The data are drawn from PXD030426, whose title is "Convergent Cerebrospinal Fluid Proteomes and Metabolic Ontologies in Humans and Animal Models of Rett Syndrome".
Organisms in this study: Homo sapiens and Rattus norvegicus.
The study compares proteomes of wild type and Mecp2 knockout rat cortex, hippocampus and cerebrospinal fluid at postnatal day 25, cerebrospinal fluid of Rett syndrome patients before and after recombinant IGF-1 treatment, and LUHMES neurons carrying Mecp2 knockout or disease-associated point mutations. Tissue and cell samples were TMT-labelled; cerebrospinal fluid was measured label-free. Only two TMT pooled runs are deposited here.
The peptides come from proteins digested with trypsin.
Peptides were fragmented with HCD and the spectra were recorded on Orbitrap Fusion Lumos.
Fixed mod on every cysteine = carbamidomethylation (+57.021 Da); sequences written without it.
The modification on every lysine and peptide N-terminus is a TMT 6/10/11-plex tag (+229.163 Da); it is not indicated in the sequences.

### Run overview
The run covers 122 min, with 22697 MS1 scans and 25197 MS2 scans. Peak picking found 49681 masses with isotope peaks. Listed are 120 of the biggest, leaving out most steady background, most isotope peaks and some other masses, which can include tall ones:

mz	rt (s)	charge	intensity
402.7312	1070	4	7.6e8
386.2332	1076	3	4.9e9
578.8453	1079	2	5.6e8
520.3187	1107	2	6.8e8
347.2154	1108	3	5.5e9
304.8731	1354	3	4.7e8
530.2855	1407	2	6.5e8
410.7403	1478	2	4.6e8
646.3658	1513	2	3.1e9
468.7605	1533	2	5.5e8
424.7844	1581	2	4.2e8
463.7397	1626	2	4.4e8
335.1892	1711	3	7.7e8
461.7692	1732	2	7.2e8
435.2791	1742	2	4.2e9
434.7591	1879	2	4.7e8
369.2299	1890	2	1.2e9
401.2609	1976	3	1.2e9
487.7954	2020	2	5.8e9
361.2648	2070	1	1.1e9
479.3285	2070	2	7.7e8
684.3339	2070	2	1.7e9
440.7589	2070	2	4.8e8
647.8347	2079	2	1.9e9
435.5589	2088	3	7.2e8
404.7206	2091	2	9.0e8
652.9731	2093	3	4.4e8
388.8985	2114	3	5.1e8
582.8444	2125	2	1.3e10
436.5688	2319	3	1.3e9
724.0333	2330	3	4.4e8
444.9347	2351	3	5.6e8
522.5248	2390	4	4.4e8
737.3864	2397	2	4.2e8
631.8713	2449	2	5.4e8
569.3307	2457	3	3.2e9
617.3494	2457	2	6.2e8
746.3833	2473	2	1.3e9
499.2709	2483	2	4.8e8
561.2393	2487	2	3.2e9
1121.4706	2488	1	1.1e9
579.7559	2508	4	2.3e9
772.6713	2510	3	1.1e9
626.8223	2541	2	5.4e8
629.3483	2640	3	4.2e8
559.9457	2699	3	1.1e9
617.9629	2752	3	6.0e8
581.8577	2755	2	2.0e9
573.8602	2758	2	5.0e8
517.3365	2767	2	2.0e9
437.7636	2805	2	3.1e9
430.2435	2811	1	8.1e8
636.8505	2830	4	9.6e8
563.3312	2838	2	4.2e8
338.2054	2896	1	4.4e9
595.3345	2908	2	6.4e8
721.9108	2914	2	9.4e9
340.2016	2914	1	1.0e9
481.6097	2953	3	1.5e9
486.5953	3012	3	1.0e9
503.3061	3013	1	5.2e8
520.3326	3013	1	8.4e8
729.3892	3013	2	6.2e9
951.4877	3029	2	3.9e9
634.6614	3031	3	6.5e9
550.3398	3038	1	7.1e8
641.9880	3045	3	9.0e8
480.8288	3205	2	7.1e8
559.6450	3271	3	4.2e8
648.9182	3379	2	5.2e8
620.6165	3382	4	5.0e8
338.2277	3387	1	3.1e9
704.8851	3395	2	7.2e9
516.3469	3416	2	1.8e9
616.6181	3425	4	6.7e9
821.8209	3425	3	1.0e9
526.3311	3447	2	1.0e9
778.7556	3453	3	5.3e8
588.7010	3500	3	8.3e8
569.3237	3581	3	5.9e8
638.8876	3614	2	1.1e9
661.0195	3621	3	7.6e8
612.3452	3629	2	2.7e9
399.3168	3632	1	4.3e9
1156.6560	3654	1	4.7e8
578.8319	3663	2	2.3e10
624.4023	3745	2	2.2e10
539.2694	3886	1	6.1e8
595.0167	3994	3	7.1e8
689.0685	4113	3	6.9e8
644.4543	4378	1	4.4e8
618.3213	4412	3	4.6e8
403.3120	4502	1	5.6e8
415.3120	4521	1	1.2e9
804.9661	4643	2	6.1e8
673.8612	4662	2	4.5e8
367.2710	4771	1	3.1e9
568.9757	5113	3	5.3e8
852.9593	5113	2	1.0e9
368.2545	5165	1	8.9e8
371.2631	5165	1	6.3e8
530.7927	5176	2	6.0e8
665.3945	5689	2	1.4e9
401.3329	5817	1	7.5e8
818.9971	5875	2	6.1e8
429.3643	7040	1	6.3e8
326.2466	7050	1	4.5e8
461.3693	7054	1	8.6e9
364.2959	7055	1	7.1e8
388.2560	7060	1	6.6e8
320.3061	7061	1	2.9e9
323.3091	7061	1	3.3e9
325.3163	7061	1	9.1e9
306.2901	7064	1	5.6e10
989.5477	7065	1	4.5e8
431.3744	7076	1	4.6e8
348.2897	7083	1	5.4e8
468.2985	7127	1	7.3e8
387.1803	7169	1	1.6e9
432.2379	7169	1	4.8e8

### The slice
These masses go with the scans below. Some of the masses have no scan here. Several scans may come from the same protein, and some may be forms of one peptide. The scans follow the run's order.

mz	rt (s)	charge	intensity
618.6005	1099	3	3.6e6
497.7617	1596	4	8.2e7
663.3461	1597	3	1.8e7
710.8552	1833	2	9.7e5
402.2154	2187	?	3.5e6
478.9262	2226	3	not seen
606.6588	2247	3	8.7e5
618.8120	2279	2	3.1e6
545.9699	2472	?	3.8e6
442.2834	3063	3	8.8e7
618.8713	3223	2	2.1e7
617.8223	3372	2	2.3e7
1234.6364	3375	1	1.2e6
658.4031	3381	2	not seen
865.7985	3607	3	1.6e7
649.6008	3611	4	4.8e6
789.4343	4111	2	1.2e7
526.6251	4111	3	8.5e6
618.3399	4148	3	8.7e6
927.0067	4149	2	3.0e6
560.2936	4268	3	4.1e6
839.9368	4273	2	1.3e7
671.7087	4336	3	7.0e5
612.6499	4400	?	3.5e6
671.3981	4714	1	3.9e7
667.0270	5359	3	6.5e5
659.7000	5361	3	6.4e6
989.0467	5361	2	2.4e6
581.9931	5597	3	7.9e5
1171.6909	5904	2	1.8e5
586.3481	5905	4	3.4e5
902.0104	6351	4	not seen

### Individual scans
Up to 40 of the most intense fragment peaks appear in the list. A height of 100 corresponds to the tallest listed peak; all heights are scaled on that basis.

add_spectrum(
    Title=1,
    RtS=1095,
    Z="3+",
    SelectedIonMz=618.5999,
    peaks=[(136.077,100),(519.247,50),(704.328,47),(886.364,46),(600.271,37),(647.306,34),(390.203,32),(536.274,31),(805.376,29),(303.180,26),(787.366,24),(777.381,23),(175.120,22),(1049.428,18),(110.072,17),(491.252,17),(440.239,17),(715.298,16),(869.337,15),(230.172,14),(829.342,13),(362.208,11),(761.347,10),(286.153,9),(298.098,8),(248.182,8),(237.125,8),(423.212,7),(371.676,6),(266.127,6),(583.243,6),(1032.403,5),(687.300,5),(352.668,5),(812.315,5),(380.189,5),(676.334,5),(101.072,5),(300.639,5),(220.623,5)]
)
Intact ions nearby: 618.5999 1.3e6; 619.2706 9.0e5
Peak identities:
101.07  immonium Q
110.07  immonium H
136.08  immonium Y
175.12  y(1)
220.62  y(3)++
230.17  cleaved tag
266.13  internal-HQ
286.15  y(2)-NH3
298.10  internal-CH
300.64  y(4)++
303.18  y(2)
362.21  a(1)
390.20  b(1)
423.21  y(3)-NH3
440.24  y(3)
491.25  a(2)
519.25  b(2)
583.24  y(4)-NH3
600.27  y(4)
647.31  b(3)
676.33  a(4)
687.30  b(4)-NH3
704.33  b(4)
715.30  y(5)
777.38  a(5)
787.37  b(5)-H2O
805.38  b(5)
812.32  y(6)-NH3
829.34  y(6)
869.34  y(7)-NH3
886.36  y(7)
1032.40  y(8)-NH3
1049.43  y(8)
Ranking:
#1 CEQGTYGNDCHQR [99%]
Protein: Multiple epidermal growth factor-like domains protein 10 (MEGF10, Q96KG7, Homo sapiens)

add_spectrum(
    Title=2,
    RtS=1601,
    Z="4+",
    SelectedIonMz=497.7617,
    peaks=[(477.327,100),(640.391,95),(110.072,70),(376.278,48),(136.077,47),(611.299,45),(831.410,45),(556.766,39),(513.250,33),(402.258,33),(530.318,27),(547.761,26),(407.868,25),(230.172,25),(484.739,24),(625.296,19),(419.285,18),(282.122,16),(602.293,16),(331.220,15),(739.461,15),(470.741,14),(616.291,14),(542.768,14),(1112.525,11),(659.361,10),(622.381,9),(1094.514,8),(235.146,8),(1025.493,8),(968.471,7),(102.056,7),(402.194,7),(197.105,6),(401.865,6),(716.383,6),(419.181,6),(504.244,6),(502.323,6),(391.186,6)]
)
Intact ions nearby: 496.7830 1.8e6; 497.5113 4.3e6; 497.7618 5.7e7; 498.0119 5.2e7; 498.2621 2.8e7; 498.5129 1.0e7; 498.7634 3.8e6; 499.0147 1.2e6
Peak identities:
102.06  immonium E
110.07  immonium H
136.08  immonium Y
230.17  cleaved tag
282.12  internal-HGS
331.22  b(1)
376.28  y(1)
402.26  b(2)
419.18  internal-HGSH
477.33  y(2)
484.74  b(7)++
502.32  a(3)
504.24  b(8)-H2O++
513.25  b(8)++
530.32  b(3)
547.76  b(9)-H2O++
556.77  b(9)++
616.29  b(10)-H2O++
622.38  y(3)-H2O
625.30  b(10)++
640.39  y(3)
659.36  b(4)
716.38  b(5)
739.46  y(4)
831.41  b(6)
968.47  b(7)
1025.49  b(8)
1094.51  b(9)-H2O
1112.53  b(9)
Ranking:
#1 TAQEGDHGSHVYTK [99%]
Protein: Alpha-2-macroglobulin (A2M, P01023, Homo sapiens)

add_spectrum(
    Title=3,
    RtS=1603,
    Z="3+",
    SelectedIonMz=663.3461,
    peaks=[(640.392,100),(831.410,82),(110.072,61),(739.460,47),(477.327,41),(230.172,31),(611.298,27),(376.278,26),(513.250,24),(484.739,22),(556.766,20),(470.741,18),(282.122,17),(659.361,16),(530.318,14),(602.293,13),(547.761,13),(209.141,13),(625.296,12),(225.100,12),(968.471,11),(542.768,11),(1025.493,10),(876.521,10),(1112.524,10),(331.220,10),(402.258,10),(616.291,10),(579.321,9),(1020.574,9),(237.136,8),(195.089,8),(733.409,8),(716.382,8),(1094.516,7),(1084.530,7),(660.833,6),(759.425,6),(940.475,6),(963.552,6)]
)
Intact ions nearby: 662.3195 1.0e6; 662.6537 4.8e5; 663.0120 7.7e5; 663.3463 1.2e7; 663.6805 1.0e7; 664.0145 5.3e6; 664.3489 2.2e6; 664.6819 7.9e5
The same neutral mass as scan 2, at another charge and at about the same time. Shared peaks include scan 2's b(8)++, b(9), b(9)++, b(10)++, y(1), y(2), y(3) and y(4).
Peak identities:
110.07  immonium H
195.09  internal-HG
209.14  internal-HV-CO
225.10  internal-SH
230.17  cleaved tag
237.14  internal-HV
282.12  internal-HGS
331.22  b(1)
376.28  y(1)
402.26  b(2)
477.33  y(2)
484.74  b(7)++
513.25  b(8)++
530.32  b(3)
547.76  b(9)-H2O++
556.77  b(9)++
579.32  y(8)++
616.29  b(10)-H2O++
625.30  b(10)++
640.39  y(3)
659.36  b(4)
716.38  b(5)
739.46  y(4)
831.41  b(6)
876.52  y(5)
940.48  a(7)
963.55  y(6)
968.47  b(7)
1020.57  y(7)
1025.49  b(8)
1084.53  a(9)
1094.52  b(9)-H2O
1112.52  b(9)
Ranking:
#1 TAQEGDHGSHVYTK [99%]
Protein: Alpha-2-macroglobulin (A2M, P01023, Homo sapiens)

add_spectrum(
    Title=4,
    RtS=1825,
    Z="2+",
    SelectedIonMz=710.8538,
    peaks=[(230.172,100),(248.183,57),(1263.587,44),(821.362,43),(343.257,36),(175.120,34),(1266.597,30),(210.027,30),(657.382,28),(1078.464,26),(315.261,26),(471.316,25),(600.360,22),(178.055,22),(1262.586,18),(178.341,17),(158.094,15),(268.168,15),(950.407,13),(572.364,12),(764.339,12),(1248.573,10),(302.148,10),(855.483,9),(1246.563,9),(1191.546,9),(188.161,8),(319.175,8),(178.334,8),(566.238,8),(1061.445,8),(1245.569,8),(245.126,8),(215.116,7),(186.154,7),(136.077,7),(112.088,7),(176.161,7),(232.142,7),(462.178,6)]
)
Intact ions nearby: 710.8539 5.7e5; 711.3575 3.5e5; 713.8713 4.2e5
Peak identities:
112.09  immonium R-NH3
158.09  y(1)-NH3
175.12  y(1)
215.12  y(2)-NH3
230.17  cleaved tag
232.14  y(2)
302.15  y(3)-NH3
315.26  a(1)
319.18  y(3)
343.26  b(1)
462.18  y(4)-NH3
471.32  b(2)
566.24  y(5)
572.36  a(3)
600.36  b(3)
657.38  b(4)
764.34  y(7)
821.36  y(8)
855.48  b(6)
950.41  y(9)
1061.45  y(10)-NH3
1078.46  y(10)
Ranking:
#1 LQEGPTSCSGR [99%]
Protein: Scavenger receptor cysteine-rich type 1 protein M130 (CD163, Q86VB7, Homo sapiens)

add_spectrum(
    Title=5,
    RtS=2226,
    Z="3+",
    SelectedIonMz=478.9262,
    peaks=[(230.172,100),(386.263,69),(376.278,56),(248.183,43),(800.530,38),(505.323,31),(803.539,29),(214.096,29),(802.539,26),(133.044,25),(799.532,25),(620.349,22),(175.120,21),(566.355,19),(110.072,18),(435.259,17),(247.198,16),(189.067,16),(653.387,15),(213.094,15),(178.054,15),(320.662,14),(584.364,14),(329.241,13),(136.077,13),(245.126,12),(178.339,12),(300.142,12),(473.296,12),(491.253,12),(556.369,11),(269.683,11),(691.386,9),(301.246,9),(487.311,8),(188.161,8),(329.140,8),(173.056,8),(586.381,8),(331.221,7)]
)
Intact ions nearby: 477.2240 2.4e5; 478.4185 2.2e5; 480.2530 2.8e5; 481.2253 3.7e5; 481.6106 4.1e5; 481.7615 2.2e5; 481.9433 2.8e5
Peak identities:
133.04  immonium C(cam)
230.17  cleaved tag
301.25  a(1)
329.24  b(1)
376.28  y(1)
386.26  b(2)
487.31  y(2)-H2O
505.32  y(2)
556.37  a(4)
566.36  b(4)-H2O
584.36  b(4)
620.35  y(3)
691.39  y(4)
Ranking:
#1 VGPTCADEK [99%]
Protein: Agrin (AGRN, O00468, Homo sapiens)

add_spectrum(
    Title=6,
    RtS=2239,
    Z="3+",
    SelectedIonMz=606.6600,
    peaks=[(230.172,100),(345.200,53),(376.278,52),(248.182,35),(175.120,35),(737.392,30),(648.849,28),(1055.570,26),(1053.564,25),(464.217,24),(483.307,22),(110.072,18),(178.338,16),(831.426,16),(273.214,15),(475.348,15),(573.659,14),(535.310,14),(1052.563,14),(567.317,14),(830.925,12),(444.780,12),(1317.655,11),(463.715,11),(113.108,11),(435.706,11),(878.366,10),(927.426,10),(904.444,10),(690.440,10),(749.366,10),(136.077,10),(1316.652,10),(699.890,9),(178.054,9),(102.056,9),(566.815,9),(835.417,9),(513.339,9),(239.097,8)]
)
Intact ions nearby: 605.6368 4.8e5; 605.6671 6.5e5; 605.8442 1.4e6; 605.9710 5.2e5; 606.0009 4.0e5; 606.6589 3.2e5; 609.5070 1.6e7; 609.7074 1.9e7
Peak identities:
102.06  immonium E
110.07  immonium H
175.12  y(1)
230.17  cleaved tag
345.20  b(1)
535.31  b(5)++
699.89  b(8)++
737.39  y(10)++
749.37  y(6)
Ranking:
#1 N[+0.9840]TKHEISEMNR [25%]
Protein: Keratin, type II cytoskeletal 5 (KRT5, P13647, Homo sapiens) (or a close relative), if the peptide is right

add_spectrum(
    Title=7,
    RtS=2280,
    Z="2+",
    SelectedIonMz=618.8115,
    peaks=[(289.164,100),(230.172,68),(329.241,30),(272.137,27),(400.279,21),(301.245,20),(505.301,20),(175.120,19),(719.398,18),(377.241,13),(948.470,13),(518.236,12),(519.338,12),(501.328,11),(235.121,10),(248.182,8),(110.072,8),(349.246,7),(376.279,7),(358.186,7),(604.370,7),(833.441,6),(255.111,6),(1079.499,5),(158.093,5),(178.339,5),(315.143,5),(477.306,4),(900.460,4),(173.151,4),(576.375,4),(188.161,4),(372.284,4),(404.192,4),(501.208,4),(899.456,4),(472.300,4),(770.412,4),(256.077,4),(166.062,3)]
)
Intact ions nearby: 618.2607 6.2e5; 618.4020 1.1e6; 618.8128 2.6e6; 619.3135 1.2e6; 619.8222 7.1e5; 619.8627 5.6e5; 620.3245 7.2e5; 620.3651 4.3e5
Peak identities:
158.09  y(1)-NH3
175.12  y(1)
230.17  cleaved tag
272.14  y(2)-NH3
289.16  y(2)
349.25  a(1)
377.24  b(1)
404.19  y(3)
477.31  a(2)
501.21  y(4)-NH3
505.30  b(2)
518.24  y(4)
576.38  a(3)
604.37  b(3)
719.40  b(4)
833.44  b(5)
948.47  b(6)
Ranking:
#1 FQVDNN[+0.9840]NR [99%]
Protein: Alpha-2-macroglobulin (A2M, P01023, Homo sapiens)

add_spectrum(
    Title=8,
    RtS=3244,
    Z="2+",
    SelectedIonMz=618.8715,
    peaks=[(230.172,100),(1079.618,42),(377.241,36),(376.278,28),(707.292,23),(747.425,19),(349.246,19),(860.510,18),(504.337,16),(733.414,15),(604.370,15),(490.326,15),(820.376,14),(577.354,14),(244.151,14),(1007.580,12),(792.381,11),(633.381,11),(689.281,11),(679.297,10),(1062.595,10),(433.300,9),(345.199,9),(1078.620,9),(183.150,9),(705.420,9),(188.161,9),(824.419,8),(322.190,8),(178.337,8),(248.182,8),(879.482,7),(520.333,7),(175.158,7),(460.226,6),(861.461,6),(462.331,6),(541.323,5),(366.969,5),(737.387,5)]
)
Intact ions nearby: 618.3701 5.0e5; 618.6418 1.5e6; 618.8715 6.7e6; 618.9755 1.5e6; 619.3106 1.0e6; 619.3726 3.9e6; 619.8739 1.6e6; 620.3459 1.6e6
Peak identities:
230.17  cleaved tag
349.25  a(1)
376.28  y(1)
377.24  b(1)
462.33  a(2)
490.33  b(2)
747.43  y(5)
860.51  y(6)
Ranking:
#1 FIAANDK [30%]

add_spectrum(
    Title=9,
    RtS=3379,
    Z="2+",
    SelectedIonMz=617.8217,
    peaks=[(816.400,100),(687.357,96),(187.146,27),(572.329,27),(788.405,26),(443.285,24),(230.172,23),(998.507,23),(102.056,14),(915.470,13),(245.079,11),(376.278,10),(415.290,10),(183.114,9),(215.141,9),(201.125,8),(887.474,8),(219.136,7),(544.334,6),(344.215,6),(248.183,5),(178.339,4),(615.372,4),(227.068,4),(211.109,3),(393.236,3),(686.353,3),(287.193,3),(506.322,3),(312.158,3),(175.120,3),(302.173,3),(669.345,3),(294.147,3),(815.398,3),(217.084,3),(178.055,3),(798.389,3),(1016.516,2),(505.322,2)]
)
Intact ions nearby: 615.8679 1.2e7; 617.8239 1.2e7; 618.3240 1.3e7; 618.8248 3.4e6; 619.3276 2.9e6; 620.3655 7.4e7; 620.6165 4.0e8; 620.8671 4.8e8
Peak identities:
102.06  immonium E
187.15  internal-TL-CO
201.13  y(2)-H2O
215.14  internal-TL
217.08  internal-ED-CO
219.14  y(2)
227.07  internal-ED-H2O
230.17  cleaved tag
245.08  internal-ED
287.19  b(1)
302.17  y(3)-H2O
344.22  b(2)
415.29  a(3)
443.29  b(3)
544.33  a(4)
572.33  b(4)
669.35  b(5)-H2O
687.36  b(5)
788.41  a(6)
798.39  b(6)-H2O
816.40  b(6)
887.47  a(7)
915.47  b(7)
998.51  b(8)-H2O
1016.52  b(8)
Ranking:
#1 GGVEDEVTLS [99%]
Protein: Alpha-2-macroglobulin (A2M, P01023, Homo sapiens)

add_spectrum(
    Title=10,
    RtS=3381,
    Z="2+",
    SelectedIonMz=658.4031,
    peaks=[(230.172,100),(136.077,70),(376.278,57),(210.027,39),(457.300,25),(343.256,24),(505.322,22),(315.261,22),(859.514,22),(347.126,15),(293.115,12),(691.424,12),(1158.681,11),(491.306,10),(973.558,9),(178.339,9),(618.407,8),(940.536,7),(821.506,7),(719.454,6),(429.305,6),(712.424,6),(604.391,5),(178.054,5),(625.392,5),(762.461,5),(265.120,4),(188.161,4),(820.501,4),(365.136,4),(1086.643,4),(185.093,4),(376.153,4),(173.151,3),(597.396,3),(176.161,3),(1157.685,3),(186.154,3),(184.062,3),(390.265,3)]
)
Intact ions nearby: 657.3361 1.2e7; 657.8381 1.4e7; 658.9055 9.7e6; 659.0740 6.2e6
Peak identities:
230.17  cleaved tag
315.26  a(1)
343.26  b(1)
376.28  y(1)
429.31  a(2)
457.30  b(2)
491.31  y(2)
597.40  a(4)
604.39  y(3)
625.39  b(4)
691.42  y(4)
712.42  b(5)
762.46  y(5)
859.51  y(6)
940.54  b(7)
973.56  y(7)
Ranking:
#1 INPASLDK [99%]
Protein: Scavenger receptor cysteine-rich type 1 protein M130 (CD163, Q86VB7, Homo sapiens)

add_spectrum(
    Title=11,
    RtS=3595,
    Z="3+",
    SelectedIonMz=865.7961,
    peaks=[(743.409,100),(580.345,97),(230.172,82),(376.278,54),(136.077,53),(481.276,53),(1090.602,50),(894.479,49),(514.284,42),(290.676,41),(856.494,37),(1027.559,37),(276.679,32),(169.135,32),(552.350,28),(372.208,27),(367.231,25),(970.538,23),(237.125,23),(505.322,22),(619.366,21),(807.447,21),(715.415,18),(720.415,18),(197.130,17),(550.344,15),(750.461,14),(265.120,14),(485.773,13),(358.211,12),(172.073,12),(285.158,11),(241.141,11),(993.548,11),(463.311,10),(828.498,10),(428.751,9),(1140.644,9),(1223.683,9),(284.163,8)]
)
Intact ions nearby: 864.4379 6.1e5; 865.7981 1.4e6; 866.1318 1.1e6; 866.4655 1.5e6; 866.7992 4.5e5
Peak identities:
136.08  immonium Y
169.14  internal-PV-CO
172.07  internal-NG
197.13  internal-PV
230.17  cleaved tag
237.13  internal-TY-CO
241.14  b(2)++
265.12  internal-TY
284.16  internal-PVS
285.16  internal-ING
290.68  b(3)++
367.23  b(1)
372.21  b(4)++
376.28  y(1)
428.75  b(5)++
481.28  b(2)
485.77  b(6)++
505.32  y(2)
514.28  b(7)++
552.35  a(3)
580.35  b(3)
619.37  y(3)
715.42  a(4)
720.42  y(4)
743.41  b(4)
807.45  y(5)
828.50  a(5)
856.49  b(5)
894.48  y(6)
970.54  b(6)
993.55  y(7)
1027.56  b(7)
1090.60  y(8)
1140.64  b(8)
1223.68  b(9)-H2O
Ranking:
#1 HNVYINGITYTPVSSTNEK [99%]
Protein: Alpha-2-macroglobulin (A2M, P01023, Homo sapiens)

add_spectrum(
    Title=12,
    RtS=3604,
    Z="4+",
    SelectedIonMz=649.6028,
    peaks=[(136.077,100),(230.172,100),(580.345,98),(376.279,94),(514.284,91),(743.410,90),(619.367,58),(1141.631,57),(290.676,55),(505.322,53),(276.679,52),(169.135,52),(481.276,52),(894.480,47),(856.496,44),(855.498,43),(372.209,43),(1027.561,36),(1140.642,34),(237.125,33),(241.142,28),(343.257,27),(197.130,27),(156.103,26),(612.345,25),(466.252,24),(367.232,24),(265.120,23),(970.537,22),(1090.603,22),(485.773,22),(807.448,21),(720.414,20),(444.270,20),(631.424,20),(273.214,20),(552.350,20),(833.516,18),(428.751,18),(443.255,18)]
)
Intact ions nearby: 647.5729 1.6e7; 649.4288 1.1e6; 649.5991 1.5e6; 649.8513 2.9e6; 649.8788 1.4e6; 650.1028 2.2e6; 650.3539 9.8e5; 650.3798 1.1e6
The same neutral mass as scan 11, at another charge and at about the same time. Recurring here: that scan's b(8), y(1), y(2), y(3), y(4), y(5), y(6) and y(8).
Peak identities:
136.08  immonium Y
169.14  internal-PV-CO
197.13  internal-PV
230.17  cleaved tag
237.13  internal-TY-CO
241.14  b(2)++
265.12  internal-TY
290.68  b(3)++
367.23  b(1)
372.21  b(4)++
376.28  y(1)
428.75  b(5)++
481.28  b(2)
485.77  b(6)++
505.32  y(2)
514.28  b(7)++
552.35  a(3)
580.35  b(3)
612.35  b(9)-H2O++
619.37  y(3)
720.41  y(4)
743.41  b(4)
807.45  y(5)
856.50  b(5)
894.48  y(6)
970.54  b(6)
1027.56  b(7)
1090.60  y(8)
1140.64  b(8)
Ranking:
#1 HNVYINGITYTPVSSTNEK [99%]
Protein: Alpha-2-macroglobulin (A2M, P01023, Homo sapiens)

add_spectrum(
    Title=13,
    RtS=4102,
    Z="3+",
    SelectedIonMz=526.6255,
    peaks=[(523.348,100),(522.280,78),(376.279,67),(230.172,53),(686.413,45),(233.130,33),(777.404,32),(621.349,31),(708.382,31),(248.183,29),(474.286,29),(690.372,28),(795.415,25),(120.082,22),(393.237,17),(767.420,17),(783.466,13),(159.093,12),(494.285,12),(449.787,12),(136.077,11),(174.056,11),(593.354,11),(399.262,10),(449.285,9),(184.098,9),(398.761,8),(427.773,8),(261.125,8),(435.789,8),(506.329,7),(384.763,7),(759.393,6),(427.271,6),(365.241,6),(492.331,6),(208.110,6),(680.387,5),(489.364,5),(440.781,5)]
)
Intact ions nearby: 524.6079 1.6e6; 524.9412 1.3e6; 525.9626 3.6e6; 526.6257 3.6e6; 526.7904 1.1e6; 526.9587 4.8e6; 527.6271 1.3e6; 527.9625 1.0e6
Peak identities:
120.08  immonium F
136.08  immonium Y
230.17  cleaved tag
233.13  internal-PY-CO
261.13  internal-PY
365.24  a(1)
376.28  y(1)
393.24  b(1)
494.29  a(2)
522.28  b(2)
523.35  y(2)
593.35  a(3)
621.35  b(3)
680.39  a(4)
686.41  y(3)
690.37  b(4)-H2O
708.38  b(4)
767.42  a(5)
777.40  b(5)-H2O
783.47  y(4)
795.42  b(5)
Ranking:
#1 YEVSSPYFK [99%]
Protein: Cadherin-13 (CDH13, P55290, Homo sapiens)

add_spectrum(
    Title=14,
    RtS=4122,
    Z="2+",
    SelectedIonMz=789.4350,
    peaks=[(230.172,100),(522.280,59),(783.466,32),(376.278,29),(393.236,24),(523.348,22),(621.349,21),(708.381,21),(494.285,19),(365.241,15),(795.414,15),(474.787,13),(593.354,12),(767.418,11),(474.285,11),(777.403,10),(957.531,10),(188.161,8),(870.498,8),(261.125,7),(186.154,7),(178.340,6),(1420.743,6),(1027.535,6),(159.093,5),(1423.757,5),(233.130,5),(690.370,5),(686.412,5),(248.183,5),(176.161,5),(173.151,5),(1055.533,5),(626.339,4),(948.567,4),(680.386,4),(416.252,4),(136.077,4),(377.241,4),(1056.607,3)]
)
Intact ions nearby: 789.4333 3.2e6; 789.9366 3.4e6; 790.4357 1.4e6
Same neutral mass as scan 13, in a different charge state and at about the same time. The peaks in common include scan 13's b(2), b(3), b(4), b(5), y(1), y(2), y(3) and y(4).
Peak identities:
136.08  immonium Y
230.17  cleaved tag
233.13  internal-PY-CO
261.13  internal-PY
365.24  a(1)
376.28  y(1)
393.24  b(1)
494.29  a(2)
522.28  b(2)
523.35  y(2)
593.35  a(3)
621.35  b(3)
680.39  a(4)
686.41  y(3)
690.37  b(4)-H2O
708.38  b(4)
767.42  a(5)
777.40  b(5)-H2O
783.47  y(4)
795.41  b(5)
870.50  y(5)
957.53  y(6)
1027.54  a(7)
1055.53  b(7)
1056.61  y(7)
Ranking:
#1 YEVSSPYFK [99%]
Protein: Cadherin-13 (CDH13, P55290, Homo sapiens)

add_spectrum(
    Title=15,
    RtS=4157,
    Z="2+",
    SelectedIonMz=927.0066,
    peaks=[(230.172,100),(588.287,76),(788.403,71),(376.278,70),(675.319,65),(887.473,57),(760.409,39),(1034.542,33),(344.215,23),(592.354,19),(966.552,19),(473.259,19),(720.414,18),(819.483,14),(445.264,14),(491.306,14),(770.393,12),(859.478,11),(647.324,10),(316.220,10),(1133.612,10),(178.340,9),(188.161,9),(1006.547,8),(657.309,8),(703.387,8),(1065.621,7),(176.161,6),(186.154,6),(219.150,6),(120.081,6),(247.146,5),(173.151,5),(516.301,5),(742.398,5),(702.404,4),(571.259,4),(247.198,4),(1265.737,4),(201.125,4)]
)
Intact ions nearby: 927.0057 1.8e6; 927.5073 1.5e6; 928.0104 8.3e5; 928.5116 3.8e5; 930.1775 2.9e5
Peak identities:
120.08  immonium F
201.13  internal-SL
219.15  internal-VF-CO
230.17  cleaved tag
247.15  internal-VF
316.22  a(1)
344.22  b(1)
376.28  y(1)
445.26  a(2)
473.26  b(2)
491.31  y(2)
571.26  b(3)-NH3
588.29  b(3)
592.35  y(3)
647.32  a(4)
657.31  b(4)-H2O
675.32  b(4)
702.40  y(4)-H2O
703.39  y(4)-NH3
720.41  y(4)
760.41  a(5)
770.39  b(5)-H2O
788.40  b(5)
819.48  y(5)
859.48  a(6)
887.47  b(6)
966.55  y(6)
1006.55  a(7)
1034.54  b(7)
1065.62  y(7)
1133.61  b(8)
1265.74  y(9)
Ranking:
#1 NEDSLVFVQTDK [99%]
Protein: Alpha-2-macroglobulin (A2M, P01023, Homo sapiens)

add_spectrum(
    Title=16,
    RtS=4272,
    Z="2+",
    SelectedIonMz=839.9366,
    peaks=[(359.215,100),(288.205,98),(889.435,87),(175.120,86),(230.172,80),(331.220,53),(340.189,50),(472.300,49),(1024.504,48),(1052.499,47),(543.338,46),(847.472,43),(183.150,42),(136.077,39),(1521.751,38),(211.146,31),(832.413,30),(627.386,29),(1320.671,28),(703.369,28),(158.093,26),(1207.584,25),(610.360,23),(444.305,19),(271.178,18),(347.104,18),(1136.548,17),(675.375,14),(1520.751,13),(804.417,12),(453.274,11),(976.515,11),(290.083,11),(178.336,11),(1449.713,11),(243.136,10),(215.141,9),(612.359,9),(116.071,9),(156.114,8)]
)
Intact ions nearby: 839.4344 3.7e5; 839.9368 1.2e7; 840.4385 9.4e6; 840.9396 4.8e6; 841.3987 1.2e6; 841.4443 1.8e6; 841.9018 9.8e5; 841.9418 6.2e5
Peak identities:
136.08  immonium Y
158.09  y(1)-NH3
175.12  y(1)
183.15  internal-PI-CO
211.15  internal-PI
215.14  internal-IE-CO
230.17  cleaved tag
243.14  internal-IE
271.18  y(2)-NH3
288.21  y(2)
290.08  internal-CE
331.22  a(1)
340.19  internal-PIE
347.10  internal-CEG
359.22  b(1)
444.31  a(2)
453.27  internal-PIEL
472.30  b(2)
543.34  b(3)
610.36  y(5)-NH3
627.39  y(5)
675.38  a(4)
703.37  b(4)
804.42  a(5)
832.41  b(5)
847.47  y(7)
889.44  b(6)
976.52  y(8)
1024.50  a(7)
1052.50  b(7)
1136.55  y(9)
1207.58  y(10)
1320.67  y(11)
Ranking:
#1 ELACEGYPIELR [99%]
Protein: Adhesion G protein-coupled receptor L1 (ADGRL1, O94910, Homo sapiens)

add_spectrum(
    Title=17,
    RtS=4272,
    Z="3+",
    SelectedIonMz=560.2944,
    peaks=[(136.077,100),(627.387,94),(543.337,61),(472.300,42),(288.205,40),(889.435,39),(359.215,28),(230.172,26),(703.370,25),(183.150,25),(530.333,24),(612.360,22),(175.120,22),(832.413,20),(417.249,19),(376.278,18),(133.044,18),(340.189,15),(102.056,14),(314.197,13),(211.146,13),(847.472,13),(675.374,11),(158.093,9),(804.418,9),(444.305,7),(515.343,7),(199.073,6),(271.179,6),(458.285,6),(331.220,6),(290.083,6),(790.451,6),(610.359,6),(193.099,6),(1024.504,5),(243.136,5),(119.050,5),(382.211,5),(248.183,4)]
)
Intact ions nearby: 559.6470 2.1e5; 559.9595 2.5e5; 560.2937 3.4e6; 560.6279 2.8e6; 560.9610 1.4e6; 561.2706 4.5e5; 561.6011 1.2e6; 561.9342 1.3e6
Same neutral mass as scan 16, in a different charge state and at about the same time. Shared peaks include that scan's b(3), b(4), b(5), b(6), y(1), y(2), y(5) and y(7).
Peak identities:
102.06  immonium E
133.04  immonium C(cam)
136.08  immonium Y
158.09  y(1)-NH3
175.12  y(1)
183.15  internal-PI-CO
211.15  internal-PI
230.17  cleaved tag
243.14  internal-IE
271.18  y(2)-NH3
288.21  y(2)
290.08  internal-CE
314.20  y(5)++
331.22  a(1)
340.19  internal-PIE
359.22  b(1)
417.25  y(3)
444.31  a(2)
472.30  b(2)
515.34  a(3)
530.33  y(4)
543.34  b(3)
610.36  y(5)-NH3
627.39  y(5)
675.37  a(4)
703.37  b(4)
790.45  y(6)
804.42  a(5)
832.41  b(5)
847.47  y(7)
889.44  b(6)
Ranking:
#1 ELACEGYPIELR [99%]
Protein: Adhesion G protein-coupled receptor L1 (ADGRL1, O94910, Homo sapiens)

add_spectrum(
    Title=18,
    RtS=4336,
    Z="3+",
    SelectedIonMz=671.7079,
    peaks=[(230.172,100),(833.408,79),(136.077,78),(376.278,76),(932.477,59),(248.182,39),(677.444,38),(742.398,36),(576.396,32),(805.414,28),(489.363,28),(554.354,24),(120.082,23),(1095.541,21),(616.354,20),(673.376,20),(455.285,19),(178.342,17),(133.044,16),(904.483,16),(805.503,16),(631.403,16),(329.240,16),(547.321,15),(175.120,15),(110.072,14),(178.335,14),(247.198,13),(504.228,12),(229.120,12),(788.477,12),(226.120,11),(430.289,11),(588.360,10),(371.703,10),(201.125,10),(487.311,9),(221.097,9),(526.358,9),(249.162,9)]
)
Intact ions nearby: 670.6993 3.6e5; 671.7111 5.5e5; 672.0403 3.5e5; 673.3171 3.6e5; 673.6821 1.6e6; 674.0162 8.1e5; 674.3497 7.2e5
Peak identities:
133.04  immonium C(cam)
136.08  immonium Y
201.13  internal-SL
230.17  cleaved tag
329.24  b(1)
376.28  y(1)
430.29  b(2)
487.31  b(3)
489.36  y(2)
576.40  y(3)
588.36  a(4)
616.35  b(4)
673.38  b(5)
677.44  y(4)
788.48  y(5)-NH3
805.41  a(6)
805.50  y(5)
833.41  b(6)
904.48  a(7)
932.48  b(7)
1095.54  b(8)
Ranking:
#1 VTGEGCVYLQTSLK [99%]
Protein: Alpha-2-macroglobulin (A2M, P01023, Homo sapiens)

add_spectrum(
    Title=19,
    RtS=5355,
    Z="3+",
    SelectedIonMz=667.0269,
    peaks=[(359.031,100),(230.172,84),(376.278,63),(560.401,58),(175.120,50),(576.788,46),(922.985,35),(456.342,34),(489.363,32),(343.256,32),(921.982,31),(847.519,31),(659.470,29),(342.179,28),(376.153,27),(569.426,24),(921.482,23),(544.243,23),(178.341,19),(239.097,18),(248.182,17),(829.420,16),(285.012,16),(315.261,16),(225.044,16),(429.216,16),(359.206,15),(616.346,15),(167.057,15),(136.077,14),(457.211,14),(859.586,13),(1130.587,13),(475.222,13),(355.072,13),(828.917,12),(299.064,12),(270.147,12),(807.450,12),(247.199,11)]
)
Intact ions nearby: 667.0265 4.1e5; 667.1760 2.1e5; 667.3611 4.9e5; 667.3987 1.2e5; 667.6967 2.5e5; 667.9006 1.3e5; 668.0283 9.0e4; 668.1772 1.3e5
Peak identities:
136.08  immonium Y
175.12  y(1)
230.17  cleaved tag
315.26  a(1)
342.18  y(3)-NH3
343.26  b(1)
359.21  y(3)
456.34  b(2)
569.43  b(3)
616.35  y(6)
828.92  y(15)++
829.42  y(15)++ M+1
1130.59  y(11)
Ranking:
#1 LLIYDASNLETGVPSR with a sodium ion in place of a proton (+21.982 Da) (unlocalised) [40%]
Protein: Immunoglobulin kappa variable 1-33 (IGKV1-33, P01594, Homo sapiens), if the peptide is right

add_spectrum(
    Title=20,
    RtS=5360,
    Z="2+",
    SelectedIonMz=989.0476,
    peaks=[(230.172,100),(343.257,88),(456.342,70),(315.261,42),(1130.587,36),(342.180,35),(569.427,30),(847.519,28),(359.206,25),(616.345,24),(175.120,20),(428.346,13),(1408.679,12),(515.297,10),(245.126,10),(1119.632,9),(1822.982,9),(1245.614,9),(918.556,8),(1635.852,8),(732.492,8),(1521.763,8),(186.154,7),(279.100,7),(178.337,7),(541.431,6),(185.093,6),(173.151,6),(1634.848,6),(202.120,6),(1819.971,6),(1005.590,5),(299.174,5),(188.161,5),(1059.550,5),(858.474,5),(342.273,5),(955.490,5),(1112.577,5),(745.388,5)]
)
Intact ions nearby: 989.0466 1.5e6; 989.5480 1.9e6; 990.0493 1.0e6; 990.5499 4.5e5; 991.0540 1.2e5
Peak identities:
175.12  y(1)
185.09  internal-PS
230.17  cleaved tag
245.13  y(2)-NH3
279.10  internal-YD
315.26  a(1)
342.18  y(3)-NH3
343.26  b(1)
359.21  y(3)
428.35  a(2)
456.34  b(2)
515.30  y(5)
541.43  a(3)
569.43  b(3)
616.35  y(6)
732.49  b(4)
745.39  y(7)
847.52  b(5)
858.47  y(8)
918.56  b(6)
955.49  y(9)-NH3
1005.59  b(7)
1059.55  y(10)
1112.58  y(11)-H2O
1119.63  b(8)
1130.59  y(11)
1245.61  y(12)
1408.68  y(13)
1521.76  y(14)
1634.85  y(15)
1635.85  y(15) M+1
Ranking:
#1 LLIYDASNLETGVPSR [99%]
Protein: Immunoglobulin kappa variable 1-33 (IGKV1-33, P01594, Homo sapiens)

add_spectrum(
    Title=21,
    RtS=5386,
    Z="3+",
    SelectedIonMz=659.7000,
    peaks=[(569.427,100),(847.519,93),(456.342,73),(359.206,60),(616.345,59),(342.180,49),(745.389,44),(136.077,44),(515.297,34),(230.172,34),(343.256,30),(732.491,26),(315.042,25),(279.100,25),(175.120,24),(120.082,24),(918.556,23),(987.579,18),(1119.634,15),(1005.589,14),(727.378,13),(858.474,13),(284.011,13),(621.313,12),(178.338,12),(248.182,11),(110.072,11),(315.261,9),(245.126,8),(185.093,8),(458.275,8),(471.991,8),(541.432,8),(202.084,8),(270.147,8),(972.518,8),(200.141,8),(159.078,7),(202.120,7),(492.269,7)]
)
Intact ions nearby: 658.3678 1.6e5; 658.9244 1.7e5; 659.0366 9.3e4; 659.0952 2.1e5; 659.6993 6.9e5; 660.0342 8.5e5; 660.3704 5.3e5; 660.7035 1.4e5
Same neutral mass as scan 20, at another charge and at about the same time. Shared peaks include scan 20's b(7), b(8), y(1), y(3), y(5), y(6), y(7) and y(8).
Peak identities:
136.08  immonium Y
159.08  internal-AS
175.12  y(1)
185.09  internal-PS
202.08  internal-SN
230.17  cleaved tag
245.13  y(2)-NH3
279.10  internal-YD
315.26  a(1)
342.18  y(3)-NH3
343.26  b(1)
359.21  y(3)
456.34  b(2)
458.28  y(4)
515.30  y(5)
541.43  a(3)
569.43  b(3)
616.35  y(6)
727.38  y(7)-H2O
732.49  b(4)
745.39  y(7)
847.52  b(5)
858.47  y(8)
918.56  b(6)
972.52  y(9)
987.58  b(7)-H2O
1005.59  b(7)
1119.63  b(8)
Ranking:
#1 LLIYDASNLETGVPSR [99%]
Protein: Immunoglobulin kappa variable 1-33 (IGKV1-33, P01594, Homo sapiens)

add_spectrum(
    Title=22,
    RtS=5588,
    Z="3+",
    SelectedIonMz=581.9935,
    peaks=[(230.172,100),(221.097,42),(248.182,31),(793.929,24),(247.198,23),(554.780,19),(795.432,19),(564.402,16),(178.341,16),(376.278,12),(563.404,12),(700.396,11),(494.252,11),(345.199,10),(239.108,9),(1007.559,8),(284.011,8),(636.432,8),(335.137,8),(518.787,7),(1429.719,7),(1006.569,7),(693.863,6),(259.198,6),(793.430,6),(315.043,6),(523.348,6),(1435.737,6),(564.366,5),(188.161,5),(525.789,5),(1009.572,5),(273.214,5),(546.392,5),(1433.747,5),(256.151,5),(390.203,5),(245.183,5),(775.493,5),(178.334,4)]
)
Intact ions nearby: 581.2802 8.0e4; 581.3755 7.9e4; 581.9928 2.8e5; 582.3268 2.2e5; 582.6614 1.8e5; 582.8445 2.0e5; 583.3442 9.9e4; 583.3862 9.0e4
Peak identities:
230.17  cleaved tag
345.20  b(1)
376.28  y(1)
523.35  y(2)
636.43  y(3)
700.40  y(10)++
Ranking:
#1 DIQGSLQDIFK with a sodium ion in place of a proton (+21.982 Da); the site is not settled [40%]
Protein: Cadherin-13 (CDH13, P55290, Homo sapiens), if the peptide is right

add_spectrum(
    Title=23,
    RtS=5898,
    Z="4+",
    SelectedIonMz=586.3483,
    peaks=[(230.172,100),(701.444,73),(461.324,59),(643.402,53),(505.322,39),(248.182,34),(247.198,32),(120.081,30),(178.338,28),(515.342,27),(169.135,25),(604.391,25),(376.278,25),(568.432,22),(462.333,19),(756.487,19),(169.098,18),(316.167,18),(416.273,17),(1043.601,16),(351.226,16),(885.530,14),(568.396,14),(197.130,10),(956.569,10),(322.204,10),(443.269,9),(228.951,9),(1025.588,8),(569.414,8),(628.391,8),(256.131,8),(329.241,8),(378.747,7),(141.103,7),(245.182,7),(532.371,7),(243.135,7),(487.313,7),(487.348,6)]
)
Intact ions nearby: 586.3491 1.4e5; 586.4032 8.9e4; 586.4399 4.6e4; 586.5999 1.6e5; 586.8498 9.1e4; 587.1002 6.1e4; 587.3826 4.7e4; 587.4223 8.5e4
Peak identities:
120.08  immonium F
141.10  internal-PA-CO
169.10  internal-PA
169.14  internal-VP-CO
197.13  internal-VP
230.17  cleaved tag
243.14  internal-LE
256.13  internal-ASP
316.17  internal-PAF
329.24  b(1)
351.23  y(4)++
376.28  y(1)
416.27  b(2)
487.31  y(2)-H2O
487.35  a(3)
505.32  y(2)
515.34  b(3)
604.39  y(3)
643.40  b(4)
701.44  y(4)
756.49  b(5)
885.53  b(6)
956.57  b(7)
1025.59  b(8)-H2O
1043.60  b(8)
Ranking:
#1 VSVQLEASPAFLAVPVEK [99%]
Protein: Alpha-2-macroglobulin (A2M, P01023, Homo sapiens)

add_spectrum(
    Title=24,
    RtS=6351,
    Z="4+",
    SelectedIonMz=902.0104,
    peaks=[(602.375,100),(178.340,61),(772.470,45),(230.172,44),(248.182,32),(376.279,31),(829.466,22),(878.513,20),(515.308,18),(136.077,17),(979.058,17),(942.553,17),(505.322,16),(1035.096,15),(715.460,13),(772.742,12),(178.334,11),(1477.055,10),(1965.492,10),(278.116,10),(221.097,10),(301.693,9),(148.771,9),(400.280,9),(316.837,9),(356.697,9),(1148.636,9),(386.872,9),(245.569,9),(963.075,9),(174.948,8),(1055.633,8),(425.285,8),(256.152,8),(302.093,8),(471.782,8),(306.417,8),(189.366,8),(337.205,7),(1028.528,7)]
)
Peak identities:
136.08  immonium Y
230.17  cleaved tag
278.12  internal-YN
301.69  y(3)++
376.28  y(1)
400.28  b(2)
505.32  y(2)
515.31  b(3)
602.38  y(3)
715.46  y(4)
772.47  b(10)++
829.47  b(6)
878.51  b(12)++
942.55  b(7)
1035.10  b(15)++
1055.63  b(8)
1148.64  b(18)-H2O++
Ranking:
#1 AVDQSVLLMKPDAELSASSVYNLLPEK [90%]
Protein: Alpha-2-macroglobulin (A2M, P01023, Homo sapiens)

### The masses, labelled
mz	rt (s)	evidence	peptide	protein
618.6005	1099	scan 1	CEQGTYGNDCHQR	MEGF10
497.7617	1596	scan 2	TAQEGDHGSHVYTK	A2M
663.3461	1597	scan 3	TAQEGDHGSHVYTK	A2M
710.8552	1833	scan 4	LQEGPTSCSGR	CD163
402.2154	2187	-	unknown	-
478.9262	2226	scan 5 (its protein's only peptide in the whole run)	VGPTCADEK	AGRN (rests on one peptide)
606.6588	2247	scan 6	N[+0.9840]TKHEISEMNR (only a guess)	KRT5 (or a close relative), if the peptide is right
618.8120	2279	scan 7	FQVDNN[+0.9840]NR	A2M
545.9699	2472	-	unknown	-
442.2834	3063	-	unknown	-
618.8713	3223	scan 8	FIAANDK (only a guess)	-
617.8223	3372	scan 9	GGVEDEVTLS	A2M
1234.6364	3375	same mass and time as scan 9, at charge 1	GGVEDEVTLS	A2M
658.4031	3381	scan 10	INPASLDK	CD163
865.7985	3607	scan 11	HNVYINGITYTPVSSTNEK	A2M
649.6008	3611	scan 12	HNVYINGITYTPVSSTNEK	A2M
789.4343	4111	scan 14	YEVSSPYFK	CDH13
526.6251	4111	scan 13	YEVSSPYFK	CDH13
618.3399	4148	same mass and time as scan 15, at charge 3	NEDSLVFVQTDK	A2M
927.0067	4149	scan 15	NEDSLVFVQTDK	A2M
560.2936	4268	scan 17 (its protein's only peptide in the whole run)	ELACEGYPIELR	ADGRL1 (rests on one peptide)
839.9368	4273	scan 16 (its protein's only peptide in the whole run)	ELACEGYPIELR	ADGRL1 (rests on one peptide)
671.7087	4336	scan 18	VTGEGCVYLQTSLK	A2M
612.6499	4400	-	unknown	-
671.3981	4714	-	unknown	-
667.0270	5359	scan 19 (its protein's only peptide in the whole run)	LLIYDASNLETGVPSR + a sodium ion in place of a proton (+21.982 Da) (site open) (only a guess)	IGKV1-33, if the peptide is right (rests on one peptide)
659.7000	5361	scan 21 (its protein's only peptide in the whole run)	LLIYDASNLETGVPSR	IGKV1-33 (rests on one peptide)
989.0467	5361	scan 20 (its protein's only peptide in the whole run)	LLIYDASNLETGVPSR	IGKV1-33 (rests on one peptide)
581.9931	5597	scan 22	DIQGSLQDIFK plus a sodium ion in place of a proton (+21.982 Da), site not determined (only a guess)	CDH13, if the peptide is right
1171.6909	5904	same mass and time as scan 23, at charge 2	VSVQLEASPAFLAVPVEK	A2M
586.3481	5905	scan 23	VSVQLEASPAFLAVPVEK	A2M
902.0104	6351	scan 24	AVDQSVLLMKPDAELSASSVYNLLPEK	A2M

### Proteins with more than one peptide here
- Scans 2, 3, 7, 9, 11, 12, 15, 18, 23 and 24: 8 peptides of Alpha-2-macroglobulin (A2M, P01023, Homo sapiens). These scans cover residues 124-135, 599-625, 646-664, 824-841, 1093-1102, 1134-1147, 1290-1297 and 1316-1329 of its 1474 residues.
- Scans 4 and 10: 2 peptides of Scavenger receptor cysteine-rich type 1 protein M130 (CD163, Q86VB7, Homo sapiens). These scans cover residues 875-882 and 931-941 of its 1156 residues.